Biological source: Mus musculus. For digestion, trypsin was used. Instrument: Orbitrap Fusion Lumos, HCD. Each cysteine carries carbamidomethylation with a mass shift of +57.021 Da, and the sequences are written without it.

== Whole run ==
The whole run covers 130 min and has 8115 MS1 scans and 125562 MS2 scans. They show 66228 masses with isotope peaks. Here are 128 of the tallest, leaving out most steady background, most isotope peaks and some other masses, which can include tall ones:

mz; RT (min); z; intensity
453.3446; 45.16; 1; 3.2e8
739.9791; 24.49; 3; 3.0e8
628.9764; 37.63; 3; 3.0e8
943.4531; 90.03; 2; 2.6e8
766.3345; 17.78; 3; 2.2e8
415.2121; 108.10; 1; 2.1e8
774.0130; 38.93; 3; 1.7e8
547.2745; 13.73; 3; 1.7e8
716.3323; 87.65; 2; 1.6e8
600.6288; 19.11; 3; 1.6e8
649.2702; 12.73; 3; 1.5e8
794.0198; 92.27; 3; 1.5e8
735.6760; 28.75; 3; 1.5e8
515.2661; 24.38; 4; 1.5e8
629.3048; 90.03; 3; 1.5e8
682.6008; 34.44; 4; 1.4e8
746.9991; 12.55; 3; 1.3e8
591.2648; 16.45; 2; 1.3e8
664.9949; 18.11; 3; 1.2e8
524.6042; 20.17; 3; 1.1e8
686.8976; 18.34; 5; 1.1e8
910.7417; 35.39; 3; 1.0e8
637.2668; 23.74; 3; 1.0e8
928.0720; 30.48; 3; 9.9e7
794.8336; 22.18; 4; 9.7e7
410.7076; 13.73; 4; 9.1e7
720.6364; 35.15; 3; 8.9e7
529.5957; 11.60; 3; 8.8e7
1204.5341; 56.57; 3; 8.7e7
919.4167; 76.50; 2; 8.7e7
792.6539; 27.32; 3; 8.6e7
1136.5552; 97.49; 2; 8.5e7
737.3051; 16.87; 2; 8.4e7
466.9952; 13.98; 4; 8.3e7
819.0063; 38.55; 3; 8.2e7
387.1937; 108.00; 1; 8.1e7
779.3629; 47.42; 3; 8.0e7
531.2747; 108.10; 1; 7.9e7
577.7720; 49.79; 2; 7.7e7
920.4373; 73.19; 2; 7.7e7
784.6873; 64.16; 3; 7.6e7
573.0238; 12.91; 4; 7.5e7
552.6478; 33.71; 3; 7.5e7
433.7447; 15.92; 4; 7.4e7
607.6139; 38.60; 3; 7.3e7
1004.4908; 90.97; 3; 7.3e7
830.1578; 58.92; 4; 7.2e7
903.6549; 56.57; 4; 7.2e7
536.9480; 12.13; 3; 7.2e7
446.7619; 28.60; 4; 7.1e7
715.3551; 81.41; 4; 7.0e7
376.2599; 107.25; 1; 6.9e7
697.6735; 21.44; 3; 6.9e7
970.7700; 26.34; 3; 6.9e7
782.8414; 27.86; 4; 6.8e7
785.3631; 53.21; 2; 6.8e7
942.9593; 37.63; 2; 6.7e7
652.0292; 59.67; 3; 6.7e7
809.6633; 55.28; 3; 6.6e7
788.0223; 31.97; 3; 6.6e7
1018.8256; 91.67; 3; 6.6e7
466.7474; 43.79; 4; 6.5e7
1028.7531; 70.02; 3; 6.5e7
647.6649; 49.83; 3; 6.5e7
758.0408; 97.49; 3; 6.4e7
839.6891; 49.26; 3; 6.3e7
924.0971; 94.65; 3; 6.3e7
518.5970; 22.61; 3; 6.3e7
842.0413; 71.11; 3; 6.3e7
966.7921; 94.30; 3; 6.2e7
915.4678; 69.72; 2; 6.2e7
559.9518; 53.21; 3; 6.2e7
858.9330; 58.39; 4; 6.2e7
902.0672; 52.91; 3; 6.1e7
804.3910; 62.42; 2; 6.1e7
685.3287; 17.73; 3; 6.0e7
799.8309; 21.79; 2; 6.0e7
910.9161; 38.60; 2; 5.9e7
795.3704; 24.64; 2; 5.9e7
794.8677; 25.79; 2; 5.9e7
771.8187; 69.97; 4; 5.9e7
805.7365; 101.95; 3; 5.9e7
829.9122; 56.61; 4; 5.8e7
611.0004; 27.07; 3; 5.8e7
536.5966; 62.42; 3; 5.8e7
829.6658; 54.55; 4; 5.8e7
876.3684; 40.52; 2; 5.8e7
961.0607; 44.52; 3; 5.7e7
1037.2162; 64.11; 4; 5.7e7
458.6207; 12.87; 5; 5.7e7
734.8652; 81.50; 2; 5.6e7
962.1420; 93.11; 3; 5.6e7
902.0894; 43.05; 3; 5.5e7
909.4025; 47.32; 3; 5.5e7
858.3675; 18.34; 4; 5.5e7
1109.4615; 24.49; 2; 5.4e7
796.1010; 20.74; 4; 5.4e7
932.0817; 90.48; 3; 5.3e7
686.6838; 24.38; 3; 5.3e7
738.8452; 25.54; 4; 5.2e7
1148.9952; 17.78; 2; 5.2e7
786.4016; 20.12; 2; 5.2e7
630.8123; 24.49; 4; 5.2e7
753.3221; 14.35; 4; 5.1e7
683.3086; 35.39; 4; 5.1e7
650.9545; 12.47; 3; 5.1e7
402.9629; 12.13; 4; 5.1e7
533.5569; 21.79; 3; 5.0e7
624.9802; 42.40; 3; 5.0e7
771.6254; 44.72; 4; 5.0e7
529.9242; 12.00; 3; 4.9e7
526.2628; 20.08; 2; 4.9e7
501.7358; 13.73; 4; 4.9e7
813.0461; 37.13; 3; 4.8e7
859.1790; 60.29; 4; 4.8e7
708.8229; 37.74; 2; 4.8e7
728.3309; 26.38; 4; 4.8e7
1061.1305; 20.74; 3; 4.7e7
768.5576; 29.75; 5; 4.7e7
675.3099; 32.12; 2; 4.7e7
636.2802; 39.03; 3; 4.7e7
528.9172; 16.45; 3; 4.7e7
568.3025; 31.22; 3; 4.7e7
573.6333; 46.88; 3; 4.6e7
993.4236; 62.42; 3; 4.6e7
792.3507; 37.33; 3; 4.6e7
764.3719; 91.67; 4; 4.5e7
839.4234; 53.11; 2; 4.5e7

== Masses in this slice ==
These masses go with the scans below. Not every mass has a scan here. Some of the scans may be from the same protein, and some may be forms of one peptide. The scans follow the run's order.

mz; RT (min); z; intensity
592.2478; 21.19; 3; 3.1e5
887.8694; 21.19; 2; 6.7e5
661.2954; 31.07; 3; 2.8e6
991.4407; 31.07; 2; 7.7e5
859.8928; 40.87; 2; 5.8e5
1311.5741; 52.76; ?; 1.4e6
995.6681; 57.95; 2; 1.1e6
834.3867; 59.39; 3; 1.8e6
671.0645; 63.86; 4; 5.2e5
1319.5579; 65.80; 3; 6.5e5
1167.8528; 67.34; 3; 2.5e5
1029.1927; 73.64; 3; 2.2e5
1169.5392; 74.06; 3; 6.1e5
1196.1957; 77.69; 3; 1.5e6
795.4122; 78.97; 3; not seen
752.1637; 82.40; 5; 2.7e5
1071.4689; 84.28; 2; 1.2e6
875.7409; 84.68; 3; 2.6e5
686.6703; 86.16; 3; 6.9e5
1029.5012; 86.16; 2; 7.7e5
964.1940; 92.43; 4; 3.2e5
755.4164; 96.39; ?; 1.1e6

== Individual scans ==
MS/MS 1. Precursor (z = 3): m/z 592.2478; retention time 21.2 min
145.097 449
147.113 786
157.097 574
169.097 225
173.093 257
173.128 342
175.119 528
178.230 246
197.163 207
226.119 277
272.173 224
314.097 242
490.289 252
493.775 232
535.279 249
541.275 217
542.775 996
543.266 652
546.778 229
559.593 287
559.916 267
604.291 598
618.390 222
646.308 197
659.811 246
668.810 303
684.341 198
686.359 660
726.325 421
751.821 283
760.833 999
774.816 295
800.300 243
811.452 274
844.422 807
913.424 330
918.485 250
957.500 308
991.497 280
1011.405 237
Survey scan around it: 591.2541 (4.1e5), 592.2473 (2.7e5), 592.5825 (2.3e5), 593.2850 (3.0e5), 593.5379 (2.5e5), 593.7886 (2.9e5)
Ranking:
* GVS(ph)DEDTDEEKETLK	secure, 99%
Protein: Rab GTPase-activating protein 1 (Rabgap1, A2AWA9)
Peak assignments:
| m/z | ion |
|---|---|
| 760.833 | y13-H3PO4²⁺ |
| 147.113 | y1 |
| 604.291 | y10²⁺ |
| 157.097 | b2 |
| 726.325 | y12²⁺ |
| 668.810 | y11²⁺ |
| 559.593 | precursor-H3PO4³⁺ |
| 991.497 | y8 |
| 226.119 | b3-H3PO4 |
| 490.289 | y4 |
| 659.811 | y11-H2O²⁺ |
| 546.778 | y9²⁺ |
| 618.390 | y5 |

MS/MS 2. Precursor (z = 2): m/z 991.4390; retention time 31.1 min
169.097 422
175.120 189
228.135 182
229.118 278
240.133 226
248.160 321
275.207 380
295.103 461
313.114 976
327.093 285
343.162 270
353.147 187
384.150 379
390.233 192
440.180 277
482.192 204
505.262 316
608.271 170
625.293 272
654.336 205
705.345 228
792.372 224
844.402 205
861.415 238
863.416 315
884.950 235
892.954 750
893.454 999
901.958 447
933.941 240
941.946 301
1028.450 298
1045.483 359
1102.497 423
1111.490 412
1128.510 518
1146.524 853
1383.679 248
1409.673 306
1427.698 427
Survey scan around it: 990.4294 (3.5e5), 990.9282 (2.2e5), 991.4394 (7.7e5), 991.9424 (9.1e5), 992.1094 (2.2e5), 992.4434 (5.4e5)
Ranking:
* GGIDNPAITS(ph)DQEVDDKK	probable, 95%
Protein: Rho GTPase-activating protein 5 (Arhgap5, P97393)
Peak assignments:
| m/z | ion |
|---|---|
| 1146.524 | y10-H3PO4 |
| 1427.698 | y13-H3PO4 |
| 275.207 | y2 |
| 1045.483 | y9-H3PO4 |
| 505.262 | y4 |
| 440.180 | b5-NH3 |
| 625.293 | b7 |
| 343.162 | b4 |
| 844.402 | y7-NH3 |
| 390.233 | y3 |
| 228.135 | b3 |
| 608.271 | b7-NH3 |

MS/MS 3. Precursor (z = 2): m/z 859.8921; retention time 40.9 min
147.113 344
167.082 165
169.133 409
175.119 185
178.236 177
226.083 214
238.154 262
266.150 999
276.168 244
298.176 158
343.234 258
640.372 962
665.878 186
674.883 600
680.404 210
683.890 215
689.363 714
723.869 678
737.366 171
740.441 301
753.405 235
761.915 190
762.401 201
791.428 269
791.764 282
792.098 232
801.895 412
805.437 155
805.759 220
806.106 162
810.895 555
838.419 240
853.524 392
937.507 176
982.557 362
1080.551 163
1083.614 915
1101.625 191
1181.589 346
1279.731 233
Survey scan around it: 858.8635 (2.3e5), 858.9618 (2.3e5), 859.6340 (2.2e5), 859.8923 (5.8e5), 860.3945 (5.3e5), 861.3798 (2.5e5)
Ranking:
* SSS(ph)PVTELTARS(ph)PVK	favoured, 70%
* S(ph)SSPVTELTARS(ph)PVK	outside chance, 15%
* SS(ph)SPVTELTARS(ph)PVK	outside chance, 10%
Protein: Serine/arginine repetitive matrix protein 2 (Srrm2, Q8BTI8)
Peak assignments under the best match:
| m/z | ion |
|---|---|
| 640.372 | y12-H3PO4²⁺ |
| 1083.614 | y10-H3PO4 |
| 689.363 | y12²⁺ |
| 723.869 | y13-H3PO4²⁺ |
| 810.895 | precursor-H3PO4²⁺ |
| 853.524 | y8-H3PO4 |
| 982.557 | y9-H3PO4 |
| 1181.589 | y10 |
| 147.113 | y1 |
| 740.441 | y7-H3PO4 |
| 343.234 | y3 |
| 838.419 | y7 |
| 1279.731 | y12-H3PO4 |
| 737.366 | y6 |
| 1080.551 | y9 |
| 298.176 | int PVT |

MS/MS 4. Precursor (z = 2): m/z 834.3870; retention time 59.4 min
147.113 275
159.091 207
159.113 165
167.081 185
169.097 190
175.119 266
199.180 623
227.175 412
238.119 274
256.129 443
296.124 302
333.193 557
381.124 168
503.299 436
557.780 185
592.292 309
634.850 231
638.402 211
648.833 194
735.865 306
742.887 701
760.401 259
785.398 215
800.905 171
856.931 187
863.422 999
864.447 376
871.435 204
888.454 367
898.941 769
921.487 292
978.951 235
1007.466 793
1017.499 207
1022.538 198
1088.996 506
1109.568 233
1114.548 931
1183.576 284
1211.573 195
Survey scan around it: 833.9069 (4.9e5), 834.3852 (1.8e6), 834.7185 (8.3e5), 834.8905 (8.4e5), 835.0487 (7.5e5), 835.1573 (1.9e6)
Ranking:
* VSSLS(ph)PEQEQGLWK	secure, 99%
Protein: Protein FAM76B (Fam76b, Q80XP8)
Peak assignments:
| m/z | ion |
|---|---|
| 1114.548 | y9 |
| 333.193 | y2 |
| 256.129 | b3-H2O |
| 503.299 | y4 |
| 888.454 | y7 |
| 592.292 | y10-H3PO4²⁺ |
| 735.865 | y13-H3PO4²⁺ |
| 1183.576 | y10-H3PO4 |
| 147.113 | y1 |
| 760.401 | y6 |
| 785.398 | precursor-H3PO4²⁺ |
| 1017.499 | y8 |
| 159.091 | immonium W |
| 871.435 | y7-NH3 |
| 648.833 | y11-H3PO4²⁺ |
| 169.097 | b2-H2O |
| 557.780 | y9²⁺ |
| 159.113 | a2 |

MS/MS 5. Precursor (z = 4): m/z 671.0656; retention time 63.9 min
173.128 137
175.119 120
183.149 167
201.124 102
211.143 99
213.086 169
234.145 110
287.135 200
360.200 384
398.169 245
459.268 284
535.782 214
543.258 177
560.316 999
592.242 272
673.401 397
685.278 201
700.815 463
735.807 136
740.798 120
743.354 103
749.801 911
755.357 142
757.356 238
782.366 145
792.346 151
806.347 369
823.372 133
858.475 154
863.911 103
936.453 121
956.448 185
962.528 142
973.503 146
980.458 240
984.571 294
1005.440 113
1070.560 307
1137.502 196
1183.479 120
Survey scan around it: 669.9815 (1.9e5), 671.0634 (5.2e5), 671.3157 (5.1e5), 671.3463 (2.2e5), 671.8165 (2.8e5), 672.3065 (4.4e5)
Ranking:
* TLGRRDSS(ph)DDWEIPDGQITVGQR	uncertain, 40%
* TLGRRDS(ph)SDDWEIPDGQITVGQR	outside chance, 35%
* T(ph)LGRRDSSDDWEIPDGQITVGQR	outside chance, 25%
Protein: Serine/threonine-protein kinase B-raf (Braf, P28028)
Peak assignments under the best match:
| m/z | ion |
|---|---|
| 560.316 | y5 |
| 749.801 | b12²⁺ |
| 700.815 | b12-H3PO4²⁺ |
| 673.401 | y6 |
| 360.200 | y3 |
| 806.347 | b13²⁺ |
| 1070.560 | y10 |
| 459.268 | y4 |
| 592.242 | b10²⁺ |
| 398.169 | int PDGQ |
| 757.356 | b13-H3PO4²⁺ |
| 535.782 | y10²⁺ |
| 685.278 | b11²⁺ |
| 543.258 | b10-H3PO4²⁺ |
| 213.086 | int PD |
| 183.149 | int IP-CO |
| 858.475 | y8 |
| 973.503 | y9 |
| 173.128 | int TV-CO |
| 740.798 | b12-H2O²⁺ |
| 1183.479 | b10 |
| 175.119 | y1 |
| 201.124 | int TV |
| 211.143 | int IP |

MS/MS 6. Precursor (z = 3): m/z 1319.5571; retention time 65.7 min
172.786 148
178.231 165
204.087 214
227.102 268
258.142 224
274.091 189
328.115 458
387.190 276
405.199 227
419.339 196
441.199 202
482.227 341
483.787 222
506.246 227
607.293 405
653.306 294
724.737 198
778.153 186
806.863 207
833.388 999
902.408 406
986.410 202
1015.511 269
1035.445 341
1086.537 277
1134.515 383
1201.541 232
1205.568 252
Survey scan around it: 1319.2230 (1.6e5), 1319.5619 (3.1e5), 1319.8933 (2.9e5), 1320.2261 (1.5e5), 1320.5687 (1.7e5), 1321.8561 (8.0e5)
Ranking:
* APSPEPPTEEVAAETNST(ph)PDDLEAQDALS(ph)PETTEEK as its M+1 isotope	uncertain, 55%
* APSPEPPTEEVAAETNS(ph)TPDDLEAQDALS(ph)PETTEEK as its M+1 isotope	outside chance, 20%
* APSPEPPTEEVAAET(ph)NSTPDDLEAQDALS(ph)PETTEEK as its M+1 isotope	outside chance, 10%
Protein: NCK-interacting protein with SH3 domain (Nckipsd, Q9ESJ4)
Peak assignments under the best match:
| m/z | ion |
|---|---|
| 833.388 | y7 |
| 328.115 | int PDD |
| 902.408 | y8-H3PO4 |
| 607.293 | y5 |
| 1134.515 | b11 |
| 482.227 | b5 |
| 1086.537 | y10-H3PO4 |
| 387.190 | y3-H2O |
| 227.102 | int PE |
| 1205.568 | b12 |
| 1201.541 | y11-H3PO4 |
| 405.199 | y3 |
| 506.246 | y4 |
| 258.142 | y2-H2O |
| 441.199 | int PDDL |

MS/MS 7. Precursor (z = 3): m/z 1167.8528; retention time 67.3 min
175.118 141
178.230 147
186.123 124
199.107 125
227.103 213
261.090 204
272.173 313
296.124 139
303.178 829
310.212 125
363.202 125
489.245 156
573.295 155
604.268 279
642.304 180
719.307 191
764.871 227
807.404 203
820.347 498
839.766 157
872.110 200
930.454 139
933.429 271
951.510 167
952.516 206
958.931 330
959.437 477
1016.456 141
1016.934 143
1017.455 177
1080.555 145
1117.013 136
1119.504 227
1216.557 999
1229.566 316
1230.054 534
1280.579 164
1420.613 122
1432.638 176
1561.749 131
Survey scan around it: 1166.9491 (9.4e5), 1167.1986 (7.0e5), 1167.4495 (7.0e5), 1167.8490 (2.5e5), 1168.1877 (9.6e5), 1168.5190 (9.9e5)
Ranking:
* GKETPEPLVEEGPQS(ph)PEGESQPWLTDDADQR	uncertain, 55%
* GKETPEPLVEEGPQSPEGES(ph)QPWLTDDADQR	outside chance, 35%
Protein: Capping protein-inhibiting regulator of actin dynamics (Cracd, Q5PR69)
Peak assignments under the best match:
| m/z | ion |
|---|---|
| 1216.557 | y10 |
| 303.178 | y2 |
| 820.347 | y7 |
| 604.268 | y5 |
| 933.429 | y8 |
| 1119.504 | y9 |
| 227.103 | int PE |
| 719.307 | y6 |
| 642.304 | b6 |
| 951.510 | b9 |
| 489.245 | y4 |
| 1080.555 | b10 |
| 175.118 | y1 |
| 310.212 | int PLV |
| 199.107 | int TP |
| 186.123 | b2 |

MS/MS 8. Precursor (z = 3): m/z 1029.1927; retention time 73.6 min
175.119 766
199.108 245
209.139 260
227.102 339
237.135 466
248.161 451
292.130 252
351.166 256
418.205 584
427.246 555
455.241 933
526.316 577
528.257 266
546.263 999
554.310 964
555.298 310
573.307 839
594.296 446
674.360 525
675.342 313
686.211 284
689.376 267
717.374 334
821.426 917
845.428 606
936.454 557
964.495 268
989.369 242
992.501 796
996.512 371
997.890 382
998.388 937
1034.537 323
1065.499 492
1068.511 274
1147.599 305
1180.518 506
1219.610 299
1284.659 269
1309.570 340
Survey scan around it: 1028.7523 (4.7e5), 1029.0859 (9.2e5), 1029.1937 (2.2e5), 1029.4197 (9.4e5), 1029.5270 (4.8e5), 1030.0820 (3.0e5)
Ranking:
* AKGS(ph)PKPAAVEAVTAAGSQHIQTLTDEVTK	uncertain, 45%
* HVVFTAETHNFPTGVAPFSGATTGTGGRIR	outside chance, 15%
* AKGSPKPAAVEAVTAAGS(ph)QHIQTLTDEVTK	outside chance, 10%
* AKGSPKPAAVEAVT(ph)AAGSQHIQTLTDEVTK	outside chance, 5%
Protein: Methionine--tRNA ligase, cytoplasmic (Mars1, Q68FL6), if the peptide is right
Peak assignments under the best match:
| m/z | ion |
|---|---|
| 248.161 | y2 |
| 594.296 | b12²⁺ |
| 1034.537 | y9 |

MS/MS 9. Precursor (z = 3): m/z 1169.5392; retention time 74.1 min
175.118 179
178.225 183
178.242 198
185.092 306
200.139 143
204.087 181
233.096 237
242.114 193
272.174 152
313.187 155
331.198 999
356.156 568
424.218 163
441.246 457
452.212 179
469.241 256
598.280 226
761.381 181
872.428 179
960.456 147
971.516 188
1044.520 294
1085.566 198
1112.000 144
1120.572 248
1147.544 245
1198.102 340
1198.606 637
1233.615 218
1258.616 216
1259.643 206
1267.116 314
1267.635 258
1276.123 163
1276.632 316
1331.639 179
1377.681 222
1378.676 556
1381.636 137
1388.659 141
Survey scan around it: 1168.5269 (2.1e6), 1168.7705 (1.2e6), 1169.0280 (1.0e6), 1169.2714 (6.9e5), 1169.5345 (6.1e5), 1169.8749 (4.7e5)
Ranking:
* EMPGSNIESS(ph)PEVEERPAVLSALDQSQSQPSK	uncertain, 40%
* EMPGSNIES(ph)SPEVEERPAVLSALDQSQSQPSK	outside chance, 10%
* EMPGSNIESSPEVEERPAVLS(ph)ALDQSQSQPSK	outside chance, 5%
Protein: Serine/arginine repetitive matrix protein 2 (Srrm2, Q8BTI8), if the peptide is right
Peak assignments under the best match:
| m/z | ion |
|---|---|
| 331.198 | y3 |
| 1198.606 | y22²⁺ iso1 |
| 356.156 | int PGSN |
| 441.246 | y4-H2O |
| 1198.102 | y22²⁺ |
| 1276.632 | y24-H3PO4²⁺ iso1 |
| 469.241 | int PGSNI |
| 233.096 | a2 |
| 598.280 | int PGSNIE |
| 1258.616 | y12-NH3 |
| 242.114 | int PGS |
| 761.381 | y7 |
| 872.428 | y8-NH3 |
| 1276.123 | y24-H3PO4²⁺ |
| 313.187 | y3-H2O |

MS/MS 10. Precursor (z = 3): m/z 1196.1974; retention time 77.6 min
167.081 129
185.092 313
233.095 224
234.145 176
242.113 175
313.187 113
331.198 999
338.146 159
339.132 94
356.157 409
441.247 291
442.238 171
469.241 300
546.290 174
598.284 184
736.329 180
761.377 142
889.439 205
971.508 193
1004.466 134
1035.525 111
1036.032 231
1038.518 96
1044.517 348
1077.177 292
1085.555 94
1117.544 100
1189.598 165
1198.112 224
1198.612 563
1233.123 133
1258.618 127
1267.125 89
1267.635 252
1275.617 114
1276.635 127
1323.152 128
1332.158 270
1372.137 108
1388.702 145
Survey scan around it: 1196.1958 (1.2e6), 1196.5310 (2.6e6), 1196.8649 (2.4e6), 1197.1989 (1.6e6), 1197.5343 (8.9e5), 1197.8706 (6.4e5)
Ranking:
* EMPGS(ph)NIESS(ph)PEVEERPAVLSALDQSQSQPSK	uncertain, 50%
* EMPGSNIES(ph)S(ph)PEVEERPAVLSALDQSQSQPSK	outside chance, 25%
* EMPGS(ph)NIES(ph)SPEVEERPAVLSALDQSQSQPSK	outside chance, 15%
Protein: Serine/arginine repetitive matrix protein 2 (Srrm2, Q8BTI8)
Peak assignments under the best match:
| m/z | ion |
|---|---|
| 331.198 | y3 |
| 1198.612 | y22²⁺ iso1 |
| 185.092 | int PS |
| 441.247 | y4-H2O |
| 1036.032 | y19²⁺ iso1 |
| 233.095 | a2 |
| 1198.112 | y22²⁺ |
| 889.439 | y8 |
| 234.145 | y2 |
| 546.290 | y5 |
| 1189.598 | y22-NH3²⁺ |
| 1388.702 | y13 |
| 761.377 | y7 |
| 1004.466 | y9 |
| 167.081 | int PS-H2O |
| 1275.617 | y12 |
| 313.187 | y3-H2O |
| 1035.525 | y19²⁺ |
| 1117.544 | y10 |

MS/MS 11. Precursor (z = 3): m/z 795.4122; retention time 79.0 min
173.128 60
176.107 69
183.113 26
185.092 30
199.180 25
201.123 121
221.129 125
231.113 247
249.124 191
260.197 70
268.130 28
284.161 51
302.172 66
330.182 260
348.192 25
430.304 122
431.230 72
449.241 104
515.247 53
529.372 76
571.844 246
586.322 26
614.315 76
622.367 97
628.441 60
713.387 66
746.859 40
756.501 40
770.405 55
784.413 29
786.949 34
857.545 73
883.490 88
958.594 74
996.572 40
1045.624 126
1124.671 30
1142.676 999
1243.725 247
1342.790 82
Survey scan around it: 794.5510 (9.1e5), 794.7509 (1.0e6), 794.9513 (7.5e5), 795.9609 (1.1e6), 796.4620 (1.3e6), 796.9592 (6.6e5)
Ranking:
* T(ph)PLSQSM(ox)SVLPTSKSDKVLLR as its M+1 isotope	outside chance, 15%
* TPLSQSM(ox)S(ph)VLTPSKSDKVLLR as its M+1 isotope	outside chance, 15%
* TPLSQSM(ox)S(ph)VLPTSKSDKVLLR as its M+1 isotope	outside chance, 15%
* TPLSQS(ph)M(ox)SVLPTSKSDKVLLR as its M+1 isotope	outside chance, 5%
Protein: Rab11 family-interacting protein 1 (Rab11fip1, Q9D620), if the peptide is right
Peak assignments under the best match:
| m/z | ion |
|---|---|
| 1243.725 | y11 |
| 1045.624 | y9 |
| 622.367 | y11²⁺ |
| 958.594 | y8 |
| 628.441 | y5 |

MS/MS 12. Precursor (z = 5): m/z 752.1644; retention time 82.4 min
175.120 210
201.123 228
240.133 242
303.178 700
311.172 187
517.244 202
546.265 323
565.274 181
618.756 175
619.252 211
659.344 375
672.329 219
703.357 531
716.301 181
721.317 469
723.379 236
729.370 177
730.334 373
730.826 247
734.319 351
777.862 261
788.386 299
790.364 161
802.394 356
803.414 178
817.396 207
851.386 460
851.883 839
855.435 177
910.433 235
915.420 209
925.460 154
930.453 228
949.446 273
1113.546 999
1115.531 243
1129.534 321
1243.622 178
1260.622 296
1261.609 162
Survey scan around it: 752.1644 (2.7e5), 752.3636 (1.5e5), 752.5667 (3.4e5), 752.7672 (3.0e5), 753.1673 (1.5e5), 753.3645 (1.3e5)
Ranking:
* DRSSS(ph)APNVHINTIEPVNIDEKFPEVELQDQR	outside chance, 35%
* DRSS(ph)SAPNVHINTIEPVNIDEKFPEVELQDQR	outside chance, 25%
* DRS(ph)SSAPNVHINTIEPVNIDEKFPEVELQDQR	outside chance, 25%
Protein: a variant or close relative of Serine/threonine-protein kinase B-raf (Braf, P28028)
Peak assignments under the best match:
| m/z | ion |
|---|---|
| 1113.546 | y9 |
| 851.883 | b15²⁺ iso1 |
| 303.178 | y2 |
| 721.317 | b13-H2O²⁺ |
| 851.386 | b15²⁺ |
| 659.344 | y5 |
| 730.334 | b13²⁺ |
| 802.394 | b15-H3PO4²⁺ |
| 546.265 | y4 |
| 788.386 | y6 |
| 1260.622 | y10 |
| 949.446 | b17²⁺ |
| 777.862 | b14-H2O²⁺ |
| 930.453 | y15²⁺ |
| 175.120 | y1 |
| 517.244 | b10-H3PO4²⁺ |
| 311.172 | int PNV |
| 790.364 | b21³⁺ |

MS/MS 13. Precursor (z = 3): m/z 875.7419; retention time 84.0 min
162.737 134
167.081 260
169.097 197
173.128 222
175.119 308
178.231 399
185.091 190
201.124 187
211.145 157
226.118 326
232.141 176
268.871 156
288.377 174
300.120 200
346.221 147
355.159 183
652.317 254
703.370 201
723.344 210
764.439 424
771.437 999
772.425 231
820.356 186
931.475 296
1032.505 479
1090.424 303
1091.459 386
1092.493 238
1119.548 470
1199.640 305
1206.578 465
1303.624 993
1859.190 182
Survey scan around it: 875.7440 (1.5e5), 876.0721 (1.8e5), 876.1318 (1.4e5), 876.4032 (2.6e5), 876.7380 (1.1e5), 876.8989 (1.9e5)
Ranking:
* DPSMS(ph)PLGAATLTPSSTCPSLIEGR	probable, 85%
Protein: Kinesin-like protein KIF1A (Kif1a, P33173)
Peak assignments:
| m/z | ion |
|---|---|
| 771.437 | y7 |
| 1303.624 | y12 |
| 1032.505 | y9 |
| 1119.548 | y10 |
| 1206.578 | y11 |
| 175.119 | y1 |
| 1090.424 | b11-H2O |
| 931.475 | y8 |
| 652.317 | y12²⁺ |
| 173.128 | int SL-CO |
| 300.120 | b3 |
| 185.091 | a2 |
| 201.124 | int SL |
| 232.141 | y2 |
| 211.145 | int PL |

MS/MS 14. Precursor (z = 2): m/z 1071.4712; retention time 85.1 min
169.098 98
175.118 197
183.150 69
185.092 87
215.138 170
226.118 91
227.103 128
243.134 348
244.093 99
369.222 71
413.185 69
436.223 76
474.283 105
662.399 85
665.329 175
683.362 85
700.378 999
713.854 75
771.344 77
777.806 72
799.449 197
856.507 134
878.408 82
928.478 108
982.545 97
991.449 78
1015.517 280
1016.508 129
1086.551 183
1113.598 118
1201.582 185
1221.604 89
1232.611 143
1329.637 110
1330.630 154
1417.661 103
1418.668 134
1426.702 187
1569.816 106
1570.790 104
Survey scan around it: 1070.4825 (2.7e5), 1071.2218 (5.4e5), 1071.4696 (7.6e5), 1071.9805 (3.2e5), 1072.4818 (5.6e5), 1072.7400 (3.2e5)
Ranking:
* LEVTS(ph)DSEDASEVPEWLR	uncertain, 55%
* LEVT(ph)SDSEDASEVPEWLR	uncertain, 40%
Protein: Kinesin family member 13B (Kif13b, A0A286YCV9)
Peak assignments under the best match:
| m/z | ion |
|---|---|
| 700.378 | y5 |
| 243.134 | b2 |
| 1015.517 | y8 |
| 175.118 | y1 |
| 799.449 | y6 |
| 1201.582 | y10 |
| 1086.551 | y9 |
| 215.138 | a2 |
| 1330.630 | y11 |
| 1418.668 | y12 iso1 |
| 227.103 | int PE |
| 928.478 | y7 |
| 474.283 | y3 |
| 1417.661 | y12 |
| 683.362 | y5-NH3 |
| 413.185 | int PEW |

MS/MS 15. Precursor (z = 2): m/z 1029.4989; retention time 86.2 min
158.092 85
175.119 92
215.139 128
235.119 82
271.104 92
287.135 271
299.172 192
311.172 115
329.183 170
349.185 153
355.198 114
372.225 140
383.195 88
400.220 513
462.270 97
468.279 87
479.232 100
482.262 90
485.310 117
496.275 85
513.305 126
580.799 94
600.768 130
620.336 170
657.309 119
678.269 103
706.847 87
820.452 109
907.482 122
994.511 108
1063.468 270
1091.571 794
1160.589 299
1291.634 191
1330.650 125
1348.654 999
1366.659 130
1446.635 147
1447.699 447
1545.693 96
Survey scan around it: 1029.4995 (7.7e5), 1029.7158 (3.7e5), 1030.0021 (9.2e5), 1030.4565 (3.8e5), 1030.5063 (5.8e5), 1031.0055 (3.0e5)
Ranking:
* LTNALVGMS(ph)PSSSLSALSSR	secure, 99%
Protein: a variant or close relative of Kinesin-like protein KIF1A (Kif1a, P33173)
Peak assignments:
| m/z | ion |
|---|---|
| 1348.654 | y14-H3PO4 |
| 1091.571 | y11 |
| 400.220 | b4 |
| 1447.699 | y15-H3PO4 |
| 1160.589 | y12-H3PO4 |
| 287.135 | int TNA |
| 299.172 | int NAL |
| 1291.634 | y13-H3PO4 |
| 620.336 | y6 |
| 329.183 | b3 |
| 349.185 | y3 |
| 1446.635 | y14 |
| 372.225 | a4 |
| 215.139 | b2 |
| 513.305 | b5 |
| 907.482 | y9 |
| 485.310 | a5 |
| 311.172 | b3-H2O |
| 820.452 | y8 |
| 994.511 | y10 |
| 462.270 | y4 |
| 1545.693 | y15 |
| 580.799 | y12-H3PO4²⁺ |
| 175.119 | y1 |
| 383.195 | b4-NH3 |
| 496.275 | b5-NH3 |
| 158.092 | y1-NH3 |

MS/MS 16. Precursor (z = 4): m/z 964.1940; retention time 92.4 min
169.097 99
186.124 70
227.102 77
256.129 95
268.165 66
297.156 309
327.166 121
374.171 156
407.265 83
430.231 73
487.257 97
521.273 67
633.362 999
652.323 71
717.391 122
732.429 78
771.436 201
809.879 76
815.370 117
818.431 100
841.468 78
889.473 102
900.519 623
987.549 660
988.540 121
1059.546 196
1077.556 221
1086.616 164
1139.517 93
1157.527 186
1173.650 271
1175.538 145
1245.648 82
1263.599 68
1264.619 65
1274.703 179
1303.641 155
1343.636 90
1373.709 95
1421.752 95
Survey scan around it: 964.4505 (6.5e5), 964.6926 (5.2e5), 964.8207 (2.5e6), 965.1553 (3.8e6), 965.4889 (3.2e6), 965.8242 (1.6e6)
Ranking: none found

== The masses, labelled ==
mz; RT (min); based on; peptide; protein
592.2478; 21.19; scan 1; GVS(ph)DEDTDEEKETLK; Rabgap1
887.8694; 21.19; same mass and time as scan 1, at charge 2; GVS(ph)DEDTDEEKETLK; Rabgap1
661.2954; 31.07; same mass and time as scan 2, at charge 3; GGIDNPAITS(ph)DQEVDDKK; Arhgap5
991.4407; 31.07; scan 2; GGIDNPAITS(ph)DQEVDDKK; Arhgap5
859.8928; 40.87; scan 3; SSS(ph)PVTELTARS(ph)PVK (site uncertain); Srrm2
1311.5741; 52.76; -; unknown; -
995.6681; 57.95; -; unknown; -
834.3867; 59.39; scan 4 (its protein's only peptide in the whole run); VSSLS(ph)PEQEQGLWK; Fam76b (rests on one peptide)
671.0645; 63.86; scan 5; TLGRRDSS(ph)DDWEIPDGQITVGQR (site uncertain); Braf
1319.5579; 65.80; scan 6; APSPEPPTEEVAAETNST(ph)PDDLEAQDALS(ph)PETTEEK as its M+1 isotope (site uncertain); Nckipsd
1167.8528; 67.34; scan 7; GKETPEPLVEEGPQS(ph)PEGESQPWLTDDADQR (site uncertain); Cracd
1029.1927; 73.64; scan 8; AKGS(ph)PKPAAVEAVTAAGSQHIQTLTDEVTK (only a guess); Mars1, if the peptide is right
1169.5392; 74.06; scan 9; EMPGSNIESS(ph)PEVEERPAVLSALDQSQSQPSK (only a guess); Srrm2, if the peptide is right
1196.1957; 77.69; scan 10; EMPGS(ph)NIESS(ph)PEVEERPAVLSALDQSQSQPSK (site uncertain); Srrm2
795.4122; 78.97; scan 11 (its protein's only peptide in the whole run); T(ph)PLSQSM(ox)SVLPTSKSDKVLLR as its M+1 isotope (only a guess); Rab11fip1, if the peptide is right (rests on one peptide)
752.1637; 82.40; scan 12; DRSSS(ph)APNVHINTIEPVNIDEKFPEVELQDQR (site uncertain); a variant or close relative of Braf
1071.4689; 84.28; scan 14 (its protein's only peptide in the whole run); LEVTS(ph)DSEDASEVPEWLR (site uncertain); Kif13b (rests on one peptide)
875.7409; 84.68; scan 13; DPSMS(ph)PLGAATLTPSSTCPSLIEGR; Kif1a
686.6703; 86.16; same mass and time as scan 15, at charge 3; LTNALVGMS(ph)PSSSLSALSSR; a variant or close relative of Kif1a
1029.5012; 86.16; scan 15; LTNALVGMS(ph)PSSSLSALSSR; a variant or close relative of Kif1a
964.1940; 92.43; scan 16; unknown; -
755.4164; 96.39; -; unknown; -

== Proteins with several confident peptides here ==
- Scans 3 and 10: 2 peptides of Serine/arginine repetitive matrix protein 2 (Srrm2, Q8BTI8). These scans cover residues 1066-1080 and 1221-1252 of its 2703 residues. Scan 9 may belong here too.
- Scans 5 and 12: 2 peptides of Serine/threonine-protein kinase B-raf (Braf, P28028) or of its close relatives.
- Scans 13 and 15: 2 peptides of Kinesin-like protein KIF1A (Kif1a, P33173) or of its close relatives.